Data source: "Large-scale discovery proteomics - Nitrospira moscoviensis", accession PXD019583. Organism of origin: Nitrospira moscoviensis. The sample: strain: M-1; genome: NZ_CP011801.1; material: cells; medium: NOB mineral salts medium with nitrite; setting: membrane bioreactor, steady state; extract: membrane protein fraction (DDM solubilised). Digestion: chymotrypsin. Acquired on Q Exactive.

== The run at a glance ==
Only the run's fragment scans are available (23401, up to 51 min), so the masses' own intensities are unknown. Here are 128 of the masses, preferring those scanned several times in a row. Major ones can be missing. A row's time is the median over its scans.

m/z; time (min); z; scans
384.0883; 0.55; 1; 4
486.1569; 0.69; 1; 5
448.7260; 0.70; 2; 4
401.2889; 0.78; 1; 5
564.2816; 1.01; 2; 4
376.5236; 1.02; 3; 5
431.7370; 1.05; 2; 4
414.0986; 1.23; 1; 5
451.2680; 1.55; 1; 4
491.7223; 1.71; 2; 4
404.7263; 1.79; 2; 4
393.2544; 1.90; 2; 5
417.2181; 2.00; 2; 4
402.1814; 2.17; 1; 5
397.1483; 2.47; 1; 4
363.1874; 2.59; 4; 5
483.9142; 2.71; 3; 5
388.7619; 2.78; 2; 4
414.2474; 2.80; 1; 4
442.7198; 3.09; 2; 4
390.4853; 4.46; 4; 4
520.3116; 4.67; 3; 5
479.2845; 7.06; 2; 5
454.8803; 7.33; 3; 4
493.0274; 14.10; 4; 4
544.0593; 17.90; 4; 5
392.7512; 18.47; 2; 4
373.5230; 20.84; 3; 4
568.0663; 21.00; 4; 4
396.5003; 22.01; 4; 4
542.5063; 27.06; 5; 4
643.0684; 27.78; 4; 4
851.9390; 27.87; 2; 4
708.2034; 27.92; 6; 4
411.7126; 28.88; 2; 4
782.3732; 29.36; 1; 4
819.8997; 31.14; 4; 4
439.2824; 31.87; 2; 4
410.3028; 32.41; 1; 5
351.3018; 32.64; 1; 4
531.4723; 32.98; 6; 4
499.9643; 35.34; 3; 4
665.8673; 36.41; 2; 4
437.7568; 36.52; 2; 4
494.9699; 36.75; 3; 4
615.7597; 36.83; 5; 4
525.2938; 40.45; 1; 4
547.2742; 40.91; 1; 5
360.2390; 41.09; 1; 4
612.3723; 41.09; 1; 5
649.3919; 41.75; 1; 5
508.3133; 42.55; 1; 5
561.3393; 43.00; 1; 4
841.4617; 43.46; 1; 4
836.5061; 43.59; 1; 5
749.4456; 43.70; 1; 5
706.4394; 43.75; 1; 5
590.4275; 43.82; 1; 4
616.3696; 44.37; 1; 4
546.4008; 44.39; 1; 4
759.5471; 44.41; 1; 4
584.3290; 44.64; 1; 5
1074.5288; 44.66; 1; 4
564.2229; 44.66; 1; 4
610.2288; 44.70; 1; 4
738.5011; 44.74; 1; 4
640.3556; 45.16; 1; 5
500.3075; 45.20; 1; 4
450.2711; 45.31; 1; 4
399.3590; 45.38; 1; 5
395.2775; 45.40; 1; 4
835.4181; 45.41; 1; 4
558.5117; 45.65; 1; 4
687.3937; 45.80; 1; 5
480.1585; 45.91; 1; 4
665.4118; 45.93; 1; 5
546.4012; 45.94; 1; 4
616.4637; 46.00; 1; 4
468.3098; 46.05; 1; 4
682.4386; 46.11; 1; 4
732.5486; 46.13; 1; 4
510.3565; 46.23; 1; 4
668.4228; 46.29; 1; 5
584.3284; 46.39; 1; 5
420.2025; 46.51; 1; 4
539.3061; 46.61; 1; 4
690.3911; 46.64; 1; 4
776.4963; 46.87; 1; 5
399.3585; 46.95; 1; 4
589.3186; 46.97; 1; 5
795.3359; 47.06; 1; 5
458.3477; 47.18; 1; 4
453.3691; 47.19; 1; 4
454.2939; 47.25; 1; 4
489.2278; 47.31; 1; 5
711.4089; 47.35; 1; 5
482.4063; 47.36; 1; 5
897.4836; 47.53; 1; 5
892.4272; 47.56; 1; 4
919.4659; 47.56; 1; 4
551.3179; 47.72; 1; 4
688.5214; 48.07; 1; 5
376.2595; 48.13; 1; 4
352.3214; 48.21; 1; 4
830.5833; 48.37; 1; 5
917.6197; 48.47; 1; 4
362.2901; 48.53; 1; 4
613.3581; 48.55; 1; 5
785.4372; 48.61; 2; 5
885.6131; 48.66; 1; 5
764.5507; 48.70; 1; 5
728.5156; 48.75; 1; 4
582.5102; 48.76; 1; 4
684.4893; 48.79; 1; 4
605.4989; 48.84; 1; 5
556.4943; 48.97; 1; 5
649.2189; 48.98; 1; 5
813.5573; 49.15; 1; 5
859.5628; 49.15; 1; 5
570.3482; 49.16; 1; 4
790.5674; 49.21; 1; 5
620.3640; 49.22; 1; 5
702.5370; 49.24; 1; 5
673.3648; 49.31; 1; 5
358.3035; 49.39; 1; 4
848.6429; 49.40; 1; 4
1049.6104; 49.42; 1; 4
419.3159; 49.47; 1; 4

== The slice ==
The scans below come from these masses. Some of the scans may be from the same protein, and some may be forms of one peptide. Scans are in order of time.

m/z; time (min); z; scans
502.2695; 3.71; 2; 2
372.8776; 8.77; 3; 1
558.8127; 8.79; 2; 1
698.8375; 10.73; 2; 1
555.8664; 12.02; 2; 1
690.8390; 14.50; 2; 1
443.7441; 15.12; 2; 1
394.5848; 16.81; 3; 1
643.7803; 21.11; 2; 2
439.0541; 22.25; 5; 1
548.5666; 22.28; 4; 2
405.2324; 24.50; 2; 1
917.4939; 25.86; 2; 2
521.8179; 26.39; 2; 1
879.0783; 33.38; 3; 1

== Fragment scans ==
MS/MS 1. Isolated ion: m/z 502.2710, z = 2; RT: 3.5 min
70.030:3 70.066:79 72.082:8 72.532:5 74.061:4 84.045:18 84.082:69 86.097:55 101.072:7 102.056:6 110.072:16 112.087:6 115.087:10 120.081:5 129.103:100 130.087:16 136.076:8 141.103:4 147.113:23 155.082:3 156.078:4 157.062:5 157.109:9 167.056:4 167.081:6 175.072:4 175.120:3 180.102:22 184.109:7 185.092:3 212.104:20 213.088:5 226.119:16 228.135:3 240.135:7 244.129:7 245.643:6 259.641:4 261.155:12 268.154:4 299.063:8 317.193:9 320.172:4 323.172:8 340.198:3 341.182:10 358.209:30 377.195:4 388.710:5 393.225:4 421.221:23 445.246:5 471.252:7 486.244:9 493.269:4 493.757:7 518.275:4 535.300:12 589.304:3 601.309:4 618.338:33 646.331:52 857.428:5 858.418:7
Interpretation: RYTPQPNK
Conf.: confident
Close rivals: none
Marked peaks: {"imm(P)": 70.066, "imm(T)": 74.061, "imm(Q-17)": 84.045, "imm(K-17)": 84.082, "imm(Q)": 101.072, "imm(R-17)": 112.087, "y1-18": 129.103, "y1-17": 130.087, "imm(Y)": 136.076, "y1": 147.113, "y2-17": 244.129, "b4^2+": 259.641, "y2": 261.155, "b2": 320.172, "int(PQP)": 323.172, "y3-18": 340.198, "y3-17": 341.182, "y3": 358.209, "a3": 393.225, "b3": 421.221, "prec-18^2+": 493.269, "prec-17^2+": 493.757, "b4": 518.275, "a5": 618.338, "b5": 646.331, "b7": 857.428}

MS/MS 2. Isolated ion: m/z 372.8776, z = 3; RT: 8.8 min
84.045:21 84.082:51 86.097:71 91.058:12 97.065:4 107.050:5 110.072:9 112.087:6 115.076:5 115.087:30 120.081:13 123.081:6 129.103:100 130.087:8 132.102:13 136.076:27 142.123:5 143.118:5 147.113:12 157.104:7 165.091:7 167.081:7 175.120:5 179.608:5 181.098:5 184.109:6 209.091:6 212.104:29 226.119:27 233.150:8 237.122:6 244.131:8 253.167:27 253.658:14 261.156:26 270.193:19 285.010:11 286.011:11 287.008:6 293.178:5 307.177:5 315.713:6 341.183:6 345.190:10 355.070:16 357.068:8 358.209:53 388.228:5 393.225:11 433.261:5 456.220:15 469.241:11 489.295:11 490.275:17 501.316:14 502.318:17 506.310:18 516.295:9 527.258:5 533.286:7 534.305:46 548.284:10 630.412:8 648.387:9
Relative to scan 1, this peptide measures about 113.08 Da heavier. Recurring here: scan 1's y1, y2 and y3. Shifted by that mass: scan 1's b2 to 433.261 (b3 here), b3 to 534.305 (b4 here).
Interpretation: LRYTPQPNK
Conf.: confident
Close rivals: none
Marked peaks: {"imm(Q-17)": 84.045, "imm(K-17)": 84.082, "imm(L/I)": 86.097, "imm(R-17)": 112.087, "y1-18": 129.103, "y1-17": 130.087, "imm(Y)": 136.076, "y1": 147.113, "y3^2+": 179.608, "y2-17": 244.131, "b2-17": 253.167, "y2": 261.156, "b2": 270.193, "b5-18^2+": 307.177, "y3-17": 341.183, "y3": 358.209, "b3": 433.261, "y4-17": 469.241, "a4": 506.310, "b4-18": 516.295, "b4": 534.305}

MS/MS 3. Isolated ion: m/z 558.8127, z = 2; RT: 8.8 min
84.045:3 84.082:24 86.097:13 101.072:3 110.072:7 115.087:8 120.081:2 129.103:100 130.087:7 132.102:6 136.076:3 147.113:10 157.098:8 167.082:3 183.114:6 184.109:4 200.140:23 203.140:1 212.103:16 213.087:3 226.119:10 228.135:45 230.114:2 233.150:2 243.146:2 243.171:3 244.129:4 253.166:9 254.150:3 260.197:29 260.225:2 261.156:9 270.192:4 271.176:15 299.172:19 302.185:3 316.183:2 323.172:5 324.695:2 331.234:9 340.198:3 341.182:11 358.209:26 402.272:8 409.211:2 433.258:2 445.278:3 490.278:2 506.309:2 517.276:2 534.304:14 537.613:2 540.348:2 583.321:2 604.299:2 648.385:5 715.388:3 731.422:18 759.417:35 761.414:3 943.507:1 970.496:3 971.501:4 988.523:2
Same neutral mass as scan 2, at another charge and at about the same time. Shared peaks include that scan's b2, b3, b4, y1, y2 and y3.
Interpretation: LRYTPQPNK
Conf.: confident
Close rivals: none
Marked peaks: {"imm(Q-17)": 84.045, "imm(K-17)": 84.082, "imm(L/I)": 86.097, "imm(Q)": 101.072, "y1-18": 129.103, "y1-17": 130.087, "imm(Y)": 136.076, "y1": 147.113, "y2-18": 243.146, "y2-17": 244.129, "b2-17": 253.166, "y2": 261.156, "b2": 270.192, "b5^2+": 316.183, "int(PQP)": 323.172, "y3-18": 340.198, "y3-17": 341.182, "y3": 358.209, "b3": 433.258, "a4": 506.309, "b4-17": 517.276, "b4": 534.304, "y5": 583.321, "a6": 731.422, "b6": 759.417}

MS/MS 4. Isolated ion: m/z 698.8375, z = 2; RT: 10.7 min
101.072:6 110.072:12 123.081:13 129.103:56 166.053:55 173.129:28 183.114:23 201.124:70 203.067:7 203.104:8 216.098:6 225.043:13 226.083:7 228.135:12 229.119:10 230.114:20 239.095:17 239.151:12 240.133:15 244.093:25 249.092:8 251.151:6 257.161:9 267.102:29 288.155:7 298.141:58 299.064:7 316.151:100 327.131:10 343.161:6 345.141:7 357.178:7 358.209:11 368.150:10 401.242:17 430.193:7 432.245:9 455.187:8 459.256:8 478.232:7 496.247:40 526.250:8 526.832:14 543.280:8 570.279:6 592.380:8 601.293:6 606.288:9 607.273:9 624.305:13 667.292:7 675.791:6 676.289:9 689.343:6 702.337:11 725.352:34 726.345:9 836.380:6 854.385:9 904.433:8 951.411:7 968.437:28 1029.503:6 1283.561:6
Interpretation: ISDINETQKTTM[Oxidation]
Conf.: confident
Close rivals: none
Marked peaks: {"imm(Q)": 101.072, "y1": 166.053, "a2": 173.129, "b2-18": 183.114, "b2": 201.124, "int(SD)": 203.067, "y2-64": 203.104, "int(NE-28)": 216.098, "int(NE-18)": 226.083, "int(IN)": 228.135, "int(DI)": 229.119, "int(TQ)": 230.114, "int(NE)": 244.093, "y2-18": 249.092, "int(QK)": 257.161, "y2": 267.102, "a3": 288.155, "b3-18": 298.141, "b3": 316.151, "int(NET-18)": 327.131, "int(DIN)": 343.161, "int(NET)": 345.141, "int(INE)": 357.178, "int(TQK)": 358.209, "y3": 368.150, "int(SDIN)": 430.193, "y4-64": 432.245, "int(TQKT)": 459.256, "y4-18": 478.232, "y4": 496.247, "b5-17": 526.250, "b5": 543.280, "y5-18": 606.288, "y5-17": 607.273, "y5": 624.305, "y6": 725.352, "y7-18": 836.380, "y7": 854.385, "y8-17": 951.411, "y8": 968.437}

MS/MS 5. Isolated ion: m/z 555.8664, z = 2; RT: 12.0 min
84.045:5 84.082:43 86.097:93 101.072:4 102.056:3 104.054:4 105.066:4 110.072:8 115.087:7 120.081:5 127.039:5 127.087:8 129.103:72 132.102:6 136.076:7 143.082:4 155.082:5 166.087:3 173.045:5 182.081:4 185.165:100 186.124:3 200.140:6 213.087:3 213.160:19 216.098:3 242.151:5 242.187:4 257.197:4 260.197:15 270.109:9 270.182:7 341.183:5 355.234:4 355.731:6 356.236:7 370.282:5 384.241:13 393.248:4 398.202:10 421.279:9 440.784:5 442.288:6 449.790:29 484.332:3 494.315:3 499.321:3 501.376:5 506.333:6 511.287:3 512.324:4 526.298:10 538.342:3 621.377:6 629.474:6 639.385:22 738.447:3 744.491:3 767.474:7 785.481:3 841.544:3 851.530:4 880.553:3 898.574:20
Interpretation: VIGPDKKIKL
Conf.: confident
Close rivals: none
Marked peaks: {"imm(K-17)": 84.082, "imm(L/I)": 86.097, "int(GP-28)": 127.087, "y1": 132.102, "int(GP)": 155.082, "a2": 185.165, "int(PD)": 213.087, "b2": 213.160, "a3": 242.187, "int(KK)": 257.197, "y2": 260.197, "int(GPD)": 270.109, "b3": 270.182, "int(PDK)": 341.183, "int(KKI)": 370.282, "int(GPDK)": 398.202, "y7^2+": 421.279, "y8-18^2+": 440.784, "y8^2+": 449.790, "y4": 501.376, "y9^2+": 506.333, "y5": 629.474, "b7": 738.447, "y6": 744.491, "y7": 841.544, "b8": 851.530, "y8": 898.574}

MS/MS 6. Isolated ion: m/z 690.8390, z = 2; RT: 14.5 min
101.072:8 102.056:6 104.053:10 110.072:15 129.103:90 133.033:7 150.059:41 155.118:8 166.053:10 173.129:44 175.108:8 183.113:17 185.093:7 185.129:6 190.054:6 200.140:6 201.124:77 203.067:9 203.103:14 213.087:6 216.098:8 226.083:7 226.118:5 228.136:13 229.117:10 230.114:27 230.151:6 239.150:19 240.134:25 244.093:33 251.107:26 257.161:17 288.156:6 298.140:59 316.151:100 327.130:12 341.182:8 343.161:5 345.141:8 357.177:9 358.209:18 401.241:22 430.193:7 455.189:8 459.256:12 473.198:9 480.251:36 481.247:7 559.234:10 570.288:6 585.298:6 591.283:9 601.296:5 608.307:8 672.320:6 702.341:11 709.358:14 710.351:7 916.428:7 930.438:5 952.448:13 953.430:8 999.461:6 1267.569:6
Compared with scan 4, this peptide measures about 16.00 Da lighter. Recurring here: scan 4's b2 and b3. Moved by the same mass: scan 4's y1 to 150.059, y2 to 251.107, y4 to 480.251, y5 to 608.307, y6 to 709.358.
Interpretation: ISDINETQKTTM
Conf.: confident
Close rivals: none
Marked peaks: {"imm(Q)": 101.072, "imm(E)": 102.056, "imm(M)": 104.053, "y1": 150.059, "a2": 173.129, "int(TT-28)": 175.108, "b2-18": 183.113, "int(TT-18)": 185.093, "int(IN-28)": 200.140, "b2": 201.124, "int(SD)": 203.067, "int(TT)": 203.103, "int(NE-28)": 216.098, "int(NE-18)": 226.083, "int(IN)": 228.136, "int(DI)": 229.117, "int(TQ)": 230.114, "int(KT)": 230.151, "int(NE)": 244.093, "y2": 251.107, "int(QK)": 257.161, "a3": 288.156, "b3-18": 298.140, "b3": 316.151, "int(NET-18)": 327.130, "int(DIN)": 343.161, "int(NET)": 345.141, "int(INE)": 357.177, "int(TQK)": 358.209, "int(SDIN)": 430.193, "int(TQKT)": 459.256, "int(NETQ)": 473.198, "y4": 480.251, "y5-17": 591.283, "y5": 608.307, "b6": 672.320, "y6": 709.358, "y8": 952.448}

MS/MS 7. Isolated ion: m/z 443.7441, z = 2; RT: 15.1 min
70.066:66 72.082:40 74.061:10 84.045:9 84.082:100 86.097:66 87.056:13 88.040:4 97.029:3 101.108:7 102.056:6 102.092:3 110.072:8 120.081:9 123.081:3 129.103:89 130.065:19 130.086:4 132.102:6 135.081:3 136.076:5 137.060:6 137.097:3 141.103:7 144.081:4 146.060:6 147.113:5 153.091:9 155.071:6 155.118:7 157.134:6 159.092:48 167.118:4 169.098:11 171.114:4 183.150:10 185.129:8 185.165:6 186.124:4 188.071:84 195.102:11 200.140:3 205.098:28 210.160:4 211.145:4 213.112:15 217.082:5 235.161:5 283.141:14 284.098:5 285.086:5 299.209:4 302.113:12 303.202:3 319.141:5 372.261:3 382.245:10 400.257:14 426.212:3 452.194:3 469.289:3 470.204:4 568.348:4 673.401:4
Interpretation: KVATPANW
Conf.: confident
Close rivals: none
Marked peaks: {"imm(P)": 70.066, "imm(V)": 72.082, "imm(T)": 74.061, "imm(K-17)": 84.082, "imm(N)": 87.056, "a1": 101.108, "imm(W)": 159.092, "y1": 205.098, "b2-18": 210.160, "b2-17": 211.145, "int(PAN)": 283.141, "b3": 299.209, "y2-17": 302.113, "y2": 319.141, "a4": 372.261, "b4-18": 382.245, "b4": 400.257, "y4-17": 470.204, "b6": 568.348}

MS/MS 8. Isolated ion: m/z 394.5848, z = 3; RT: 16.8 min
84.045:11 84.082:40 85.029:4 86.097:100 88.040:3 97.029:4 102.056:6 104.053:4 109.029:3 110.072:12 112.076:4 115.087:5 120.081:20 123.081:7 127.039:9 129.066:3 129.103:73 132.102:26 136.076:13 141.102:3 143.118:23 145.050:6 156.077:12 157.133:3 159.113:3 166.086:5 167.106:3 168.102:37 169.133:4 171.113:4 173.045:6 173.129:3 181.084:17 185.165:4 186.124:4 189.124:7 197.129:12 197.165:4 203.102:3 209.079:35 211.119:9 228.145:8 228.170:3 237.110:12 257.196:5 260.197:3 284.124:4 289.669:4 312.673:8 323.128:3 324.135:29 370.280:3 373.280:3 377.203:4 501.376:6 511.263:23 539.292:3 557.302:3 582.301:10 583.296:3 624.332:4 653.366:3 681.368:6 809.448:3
Interpretation: ARPADAVKKLL
Conf.: confident
Close rivals: none
Marked peaks: {"imm(K-17)": 84.082, "imm(L/I)": 86.097, "imm(D)": 88.040, "y1": 132.102, "b2-17": 211.119, "b2": 228.145, "int(PAD)": 284.124, "int(KKL)": 370.280, "y3": 373.280, "y4": 501.376, "b5": 511.263, "b6": 582.301, "b7": 681.368, "b8": 809.448}

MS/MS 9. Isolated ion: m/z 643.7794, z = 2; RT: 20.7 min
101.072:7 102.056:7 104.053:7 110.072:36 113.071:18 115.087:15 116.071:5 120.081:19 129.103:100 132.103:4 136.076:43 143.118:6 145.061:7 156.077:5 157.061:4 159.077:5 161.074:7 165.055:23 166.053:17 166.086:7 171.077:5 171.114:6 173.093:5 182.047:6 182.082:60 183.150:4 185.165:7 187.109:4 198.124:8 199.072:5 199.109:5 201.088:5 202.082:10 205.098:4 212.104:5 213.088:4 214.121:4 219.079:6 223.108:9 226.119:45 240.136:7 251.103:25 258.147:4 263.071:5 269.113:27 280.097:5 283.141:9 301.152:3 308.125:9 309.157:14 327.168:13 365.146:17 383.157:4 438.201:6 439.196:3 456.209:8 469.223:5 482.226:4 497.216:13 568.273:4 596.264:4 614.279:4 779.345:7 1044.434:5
Interpretation: DMIHPNALDNM[Oxidation]
Conf.: possible
Close rivals: none
Marked peaks: {"y1-64": 102.056, "imm(M)": 104.053, "imm(H)": 110.072, "y1": 166.053, "a2": 219.079, "y2-17": 263.071, "y2": 280.097, "b8-17^2+": 438.201, "a4": 469.223, "b4": 497.216, "b7": 779.345}

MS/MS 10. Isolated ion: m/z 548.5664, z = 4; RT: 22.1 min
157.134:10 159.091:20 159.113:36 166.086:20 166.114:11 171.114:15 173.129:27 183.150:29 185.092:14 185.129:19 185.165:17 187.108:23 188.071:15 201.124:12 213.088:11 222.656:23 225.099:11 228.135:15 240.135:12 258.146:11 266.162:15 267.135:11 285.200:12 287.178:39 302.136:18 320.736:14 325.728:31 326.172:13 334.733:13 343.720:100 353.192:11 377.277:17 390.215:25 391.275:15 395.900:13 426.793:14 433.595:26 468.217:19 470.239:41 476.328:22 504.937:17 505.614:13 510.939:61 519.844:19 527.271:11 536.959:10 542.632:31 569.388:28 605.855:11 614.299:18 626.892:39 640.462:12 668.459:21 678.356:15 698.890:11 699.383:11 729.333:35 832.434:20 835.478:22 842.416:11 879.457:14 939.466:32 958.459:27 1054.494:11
Interpretation: KRGVKVIAVSVDPLDSHKGW
Conf.: confident
Close rivals: none
Marked peaks: {"imm(W)": 159.091, "int(AVS-18)": 240.135, "int(AVS)": 258.146, "b2": 285.200, "int(SVD)": 302.136, "b6-18^2+": 325.728, "int(DPL)": 326.172, "b6^2+": 334.733, "int(SHK)": 353.192, "y3": 390.215, "b7^2+": 391.275, "b8^2+": 426.793, "y8^2+": 470.239, "b9^2+": 476.328, "b10^2+": 519.844, "y4": 527.271, "b5": 569.388, "y5": 614.299, "b12^2+": 626.892, "a6": 640.462, "b6": 668.459, "int(PLDSHK)": 678.356, "y6": 729.333, "y7": 842.416, "y8": 939.466, "y9": 1054.494}

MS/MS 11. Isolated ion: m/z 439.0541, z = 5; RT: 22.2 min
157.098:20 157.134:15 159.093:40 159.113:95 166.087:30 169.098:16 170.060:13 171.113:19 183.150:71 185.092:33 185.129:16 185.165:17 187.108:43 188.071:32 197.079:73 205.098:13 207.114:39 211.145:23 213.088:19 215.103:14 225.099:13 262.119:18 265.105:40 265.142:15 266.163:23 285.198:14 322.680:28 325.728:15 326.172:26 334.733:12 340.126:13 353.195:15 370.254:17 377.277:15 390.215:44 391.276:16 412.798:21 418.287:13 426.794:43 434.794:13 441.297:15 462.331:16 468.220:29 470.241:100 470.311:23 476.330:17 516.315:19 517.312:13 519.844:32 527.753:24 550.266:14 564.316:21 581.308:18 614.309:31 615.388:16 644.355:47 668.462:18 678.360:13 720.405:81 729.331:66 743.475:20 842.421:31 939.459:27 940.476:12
The same neutral mass as scan 10, at another charge and at about the same time. The peaks in common include that scan's b9^2+, b10^2+, y3, y5, y6, y7, y8 and y8^2+.
Interpretation: KRGVKVIAVSVDPLDSHKGW
Conf.: confident
Close rivals: none
Marked peaks: {"imm(W)": 159.093, "y1": 205.098, "y2": 262.119, "b2": 285.198, "b6-18^2+": 325.728, "int(DPL)": 326.172, "b6^2+": 334.733, "int(DSH)": 340.126, "int(SHK)": 353.195, "y3": 390.215, "b7^2+": 391.276, "b8-17^2+": 418.287, "b8^2+": 426.794, "b4": 441.297, "int(DSHK)": 468.220, "y8^2+": 470.241, "b9^2+": 476.330, "b10^2+": 519.844, "y9^2+": 527.753, "int(PLDSH)": 550.266, "y5": 614.309, "b6": 668.462, "int(PLDSHK)": 678.360, "y6": 729.331, "y7": 842.421, "y8": 939.459}

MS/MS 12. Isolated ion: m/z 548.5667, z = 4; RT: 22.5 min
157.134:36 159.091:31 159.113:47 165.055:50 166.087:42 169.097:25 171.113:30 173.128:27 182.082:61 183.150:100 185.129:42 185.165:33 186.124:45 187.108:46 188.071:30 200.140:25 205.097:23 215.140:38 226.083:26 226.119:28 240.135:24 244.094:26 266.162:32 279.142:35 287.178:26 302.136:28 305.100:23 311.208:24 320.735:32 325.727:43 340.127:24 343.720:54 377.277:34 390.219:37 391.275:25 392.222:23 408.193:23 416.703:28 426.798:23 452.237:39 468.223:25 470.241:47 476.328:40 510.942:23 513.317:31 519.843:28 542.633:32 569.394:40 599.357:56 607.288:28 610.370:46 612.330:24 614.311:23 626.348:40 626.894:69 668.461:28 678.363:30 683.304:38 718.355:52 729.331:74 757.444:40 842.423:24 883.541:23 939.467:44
The same precursor as scan 10 and at about the same time. Recurring here: scan 10's b10^2+, b12^2+, y3, y5, y6, y7, y8 and y8^2+.
Interpretation: KRGVKVIAVSVDPLDSHKGW
Conf.: confident
Close rivals: none
Marked peaks: {"imm(W)": 159.091, "y1": 205.097, "int(SVD)": 302.136, "b6-18^2+": 325.727, "int(DSH)": 340.127, "y3": 390.219, "b7^2+": 391.275, "b8^2+": 426.798, "int(DSHK)": 468.223, "y8^2+": 470.241, "b9^2+": 476.328, "b10^2+": 519.843, "b5": 569.394, "y5": 614.311, "b12^2+": 626.894, "b6": 668.461, "int(PLDSHK)": 678.363, "y6": 729.331, "y7": 842.423, "y8": 939.467}

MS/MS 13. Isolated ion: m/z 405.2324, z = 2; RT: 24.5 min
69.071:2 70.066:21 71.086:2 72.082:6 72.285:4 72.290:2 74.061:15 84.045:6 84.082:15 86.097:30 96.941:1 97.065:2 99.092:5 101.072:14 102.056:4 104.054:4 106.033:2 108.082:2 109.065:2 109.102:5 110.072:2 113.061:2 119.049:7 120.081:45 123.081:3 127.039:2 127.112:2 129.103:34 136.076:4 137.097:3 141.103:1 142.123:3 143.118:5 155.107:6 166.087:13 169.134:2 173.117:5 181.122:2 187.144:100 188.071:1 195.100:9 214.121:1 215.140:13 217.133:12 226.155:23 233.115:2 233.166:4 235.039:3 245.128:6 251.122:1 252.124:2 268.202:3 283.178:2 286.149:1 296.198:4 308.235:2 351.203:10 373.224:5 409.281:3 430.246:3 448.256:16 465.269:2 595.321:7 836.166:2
Interpretation: TLFPKGF
Conf.: likely
Close rivals: none
Marked peaks: {"imm(P)": 70.066, "a1": 74.061, "imm(K-17)": 84.082, "imm(L/I)": 86.097, "imm(F)": 120.081, "y1": 166.087, "a2": 187.144, "b2": 215.140, "int(FP-28)": 217.133, "int(PK)": 226.155, "int(FP)": 245.128, "int(PKG)": 283.178, "y3": 351.203, "int(FPK)": 373.224, "y4-18": 430.246, "y4": 448.256, "y5": 595.321}

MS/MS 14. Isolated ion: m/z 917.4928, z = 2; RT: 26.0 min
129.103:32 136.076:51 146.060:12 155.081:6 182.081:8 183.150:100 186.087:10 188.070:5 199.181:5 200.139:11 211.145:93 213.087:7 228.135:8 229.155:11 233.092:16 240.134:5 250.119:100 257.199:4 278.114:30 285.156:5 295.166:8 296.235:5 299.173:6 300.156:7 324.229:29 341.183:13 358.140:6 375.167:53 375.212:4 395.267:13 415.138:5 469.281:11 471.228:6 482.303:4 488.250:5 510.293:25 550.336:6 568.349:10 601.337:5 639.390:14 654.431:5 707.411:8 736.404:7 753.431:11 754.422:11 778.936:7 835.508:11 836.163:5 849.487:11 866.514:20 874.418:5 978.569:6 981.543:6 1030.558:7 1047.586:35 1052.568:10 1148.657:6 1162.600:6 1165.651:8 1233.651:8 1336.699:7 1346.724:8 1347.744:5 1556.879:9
Interpretation: NYPIIADPDKKVANLY
Conf.: confident
Close rivals: none
Marked peaks: {"imm(Y)": 136.076, "y1": 182.081, "a2": 250.119, "b2": 278.114, "int(VAN)": 285.156, "y2": 295.166, "int(ANL)": 299.173, "int(IAD)": 300.156, "int(PII)": 324.229, "int(PDK)": 341.183, "b3-17": 358.140, "b3": 375.167, "int(PIIA)": 395.267, "int(PDKK)": 469.281, "b4-17": 471.228, "b4": 488.250, "int(PIIAD)": 510.293, "int(PDKKV)": 568.349, "b5": 601.337, "y6": 707.411, "y14^2+": 778.936, "y7": 835.508, "y9-17": 1030.558, "y9": 1047.586, "y10": 1162.600, "y11": 1233.651, "y12": 1346.724, "y14": 1556.879}

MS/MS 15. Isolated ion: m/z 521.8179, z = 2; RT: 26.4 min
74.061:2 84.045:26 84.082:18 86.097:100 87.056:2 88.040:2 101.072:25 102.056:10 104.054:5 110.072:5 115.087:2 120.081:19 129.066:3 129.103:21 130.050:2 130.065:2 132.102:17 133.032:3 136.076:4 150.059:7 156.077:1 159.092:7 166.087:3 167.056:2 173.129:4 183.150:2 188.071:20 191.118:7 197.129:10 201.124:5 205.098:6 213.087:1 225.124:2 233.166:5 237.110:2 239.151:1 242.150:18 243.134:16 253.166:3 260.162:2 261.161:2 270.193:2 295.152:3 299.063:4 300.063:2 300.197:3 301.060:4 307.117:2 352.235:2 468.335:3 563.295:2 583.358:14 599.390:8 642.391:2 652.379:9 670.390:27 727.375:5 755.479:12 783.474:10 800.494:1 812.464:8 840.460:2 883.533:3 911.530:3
Interpretation: LRVVDSLQL
Conf.: probable
Close rivals: none
Marked peaks: {"imm(Q-17)": 84.045, "imm(L/I)": 86.097, "imm(D)": 88.040, "imm(Q)": 101.072, "y1": 132.102, "y2-18": 242.150, "y2-17": 243.134, "b2-17": 253.166, "y2": 260.162, "b2": 270.193, "b3-17": 352.235, "b4": 468.335, "b5": 583.358, "a6": 642.391, "b6-18": 652.379, "b6": 670.390, "a7": 755.479, "b7": 783.474, "a8": 883.533, "b8": 911.530}

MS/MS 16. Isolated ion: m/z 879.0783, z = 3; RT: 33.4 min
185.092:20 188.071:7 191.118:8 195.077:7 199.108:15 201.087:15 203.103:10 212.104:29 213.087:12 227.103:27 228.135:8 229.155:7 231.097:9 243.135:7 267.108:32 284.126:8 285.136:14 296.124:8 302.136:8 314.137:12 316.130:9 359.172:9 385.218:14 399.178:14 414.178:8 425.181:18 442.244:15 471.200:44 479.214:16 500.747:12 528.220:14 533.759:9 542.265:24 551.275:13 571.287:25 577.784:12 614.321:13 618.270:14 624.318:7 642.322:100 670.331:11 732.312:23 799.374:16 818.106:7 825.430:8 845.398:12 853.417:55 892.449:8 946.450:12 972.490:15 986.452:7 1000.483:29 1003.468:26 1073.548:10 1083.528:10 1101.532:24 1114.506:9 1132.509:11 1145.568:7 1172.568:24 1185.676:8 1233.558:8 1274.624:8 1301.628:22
Interpretation: RLGDEAPNFTAETTEGTINFHEW
Conf.: confident
Close rivals: none
Marked peaks: {"int(TT-18)": 185.092, "int(EA)": 201.087, "int(TT)": 203.103, "int(PN)": 212.104, "int(ET-18)": 213.087, "int(IN)": 228.135, "int(ET)": 231.097, "int(HE)": 267.108, "int(TAE-18)": 284.126, "int(FH)": 285.136, "int(TAE)": 302.136, "y2-18": 316.130, "int(PNF)": 359.172, "int(NFH)": 399.178, "int(FHE)": 414.178, "b4": 442.244, "y3": 471.200, "b9^2+": 500.747, "int(NFHE)": 528.220, "b10-18^2+": 542.265, "b10^2+": 551.275, "b5": 571.287, "b11-18^2+": 577.784, "y4": 618.270, "b6-18": 624.318, "b6": 642.322, "y5": 732.312, "a8": 825.430, "y6": 845.398, "b8": 853.417, "y7": 946.450, "a9": 972.490, "b9": 1000.483, "y8": 1003.468, "a10": 1073.548, "b10-18": 1083.528, "b10": 1101.532, "y9-18": 1114.506, "y9": 1132.509, "b11": 1172.568, "y10": 1233.558, "b12": 1301.628}

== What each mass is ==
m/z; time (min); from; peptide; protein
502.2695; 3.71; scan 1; RYTPQPNK; bcp3
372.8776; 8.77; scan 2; LRYTPQPNK; bcp3
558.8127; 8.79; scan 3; LRYTPQPNK; bcp3
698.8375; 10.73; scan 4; ISDINETQKTTM[Oxidation]; bcp3
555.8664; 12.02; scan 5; VIGPDKKIKL; bcp3
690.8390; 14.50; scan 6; ISDINETQKTTM; bcp3
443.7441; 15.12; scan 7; KVATPANW; bcp3
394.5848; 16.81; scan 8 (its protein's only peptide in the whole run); ARPADAVKKLL; arsC (rests on one peptide)
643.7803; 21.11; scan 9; DMIHPNALDNM[Oxidation] (only a guess); bcp3, if the peptide is right
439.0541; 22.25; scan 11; KRGVKVIAVSVDPLDSHKGW; bcp3
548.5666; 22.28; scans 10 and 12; KRGVKVIAVSVDPLDSHKGW; bcp3
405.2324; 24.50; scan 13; TLFPKGF (uncertain); bcp3, if the peptide is right
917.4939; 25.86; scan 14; NYPIIADPDKKVANLY; bcp3
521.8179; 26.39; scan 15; LRVVDSLQL; bcp3
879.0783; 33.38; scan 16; RLGDEAPNFTAETTEGTINFHEW; bcp3

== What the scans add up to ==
- Scans 1, 2, 3, 4, 5, 6, 7, 10, 11, 12, 14, 15 and 16: 9 peptides of Peroxiredoxin (bcp3, A0A0K2GCR5). These scans cover residues 4-26, 61-108, 126-135, 151-159, 164-171 and 203-211 of its 211 residues. Scans 9 and 13 may belong here too.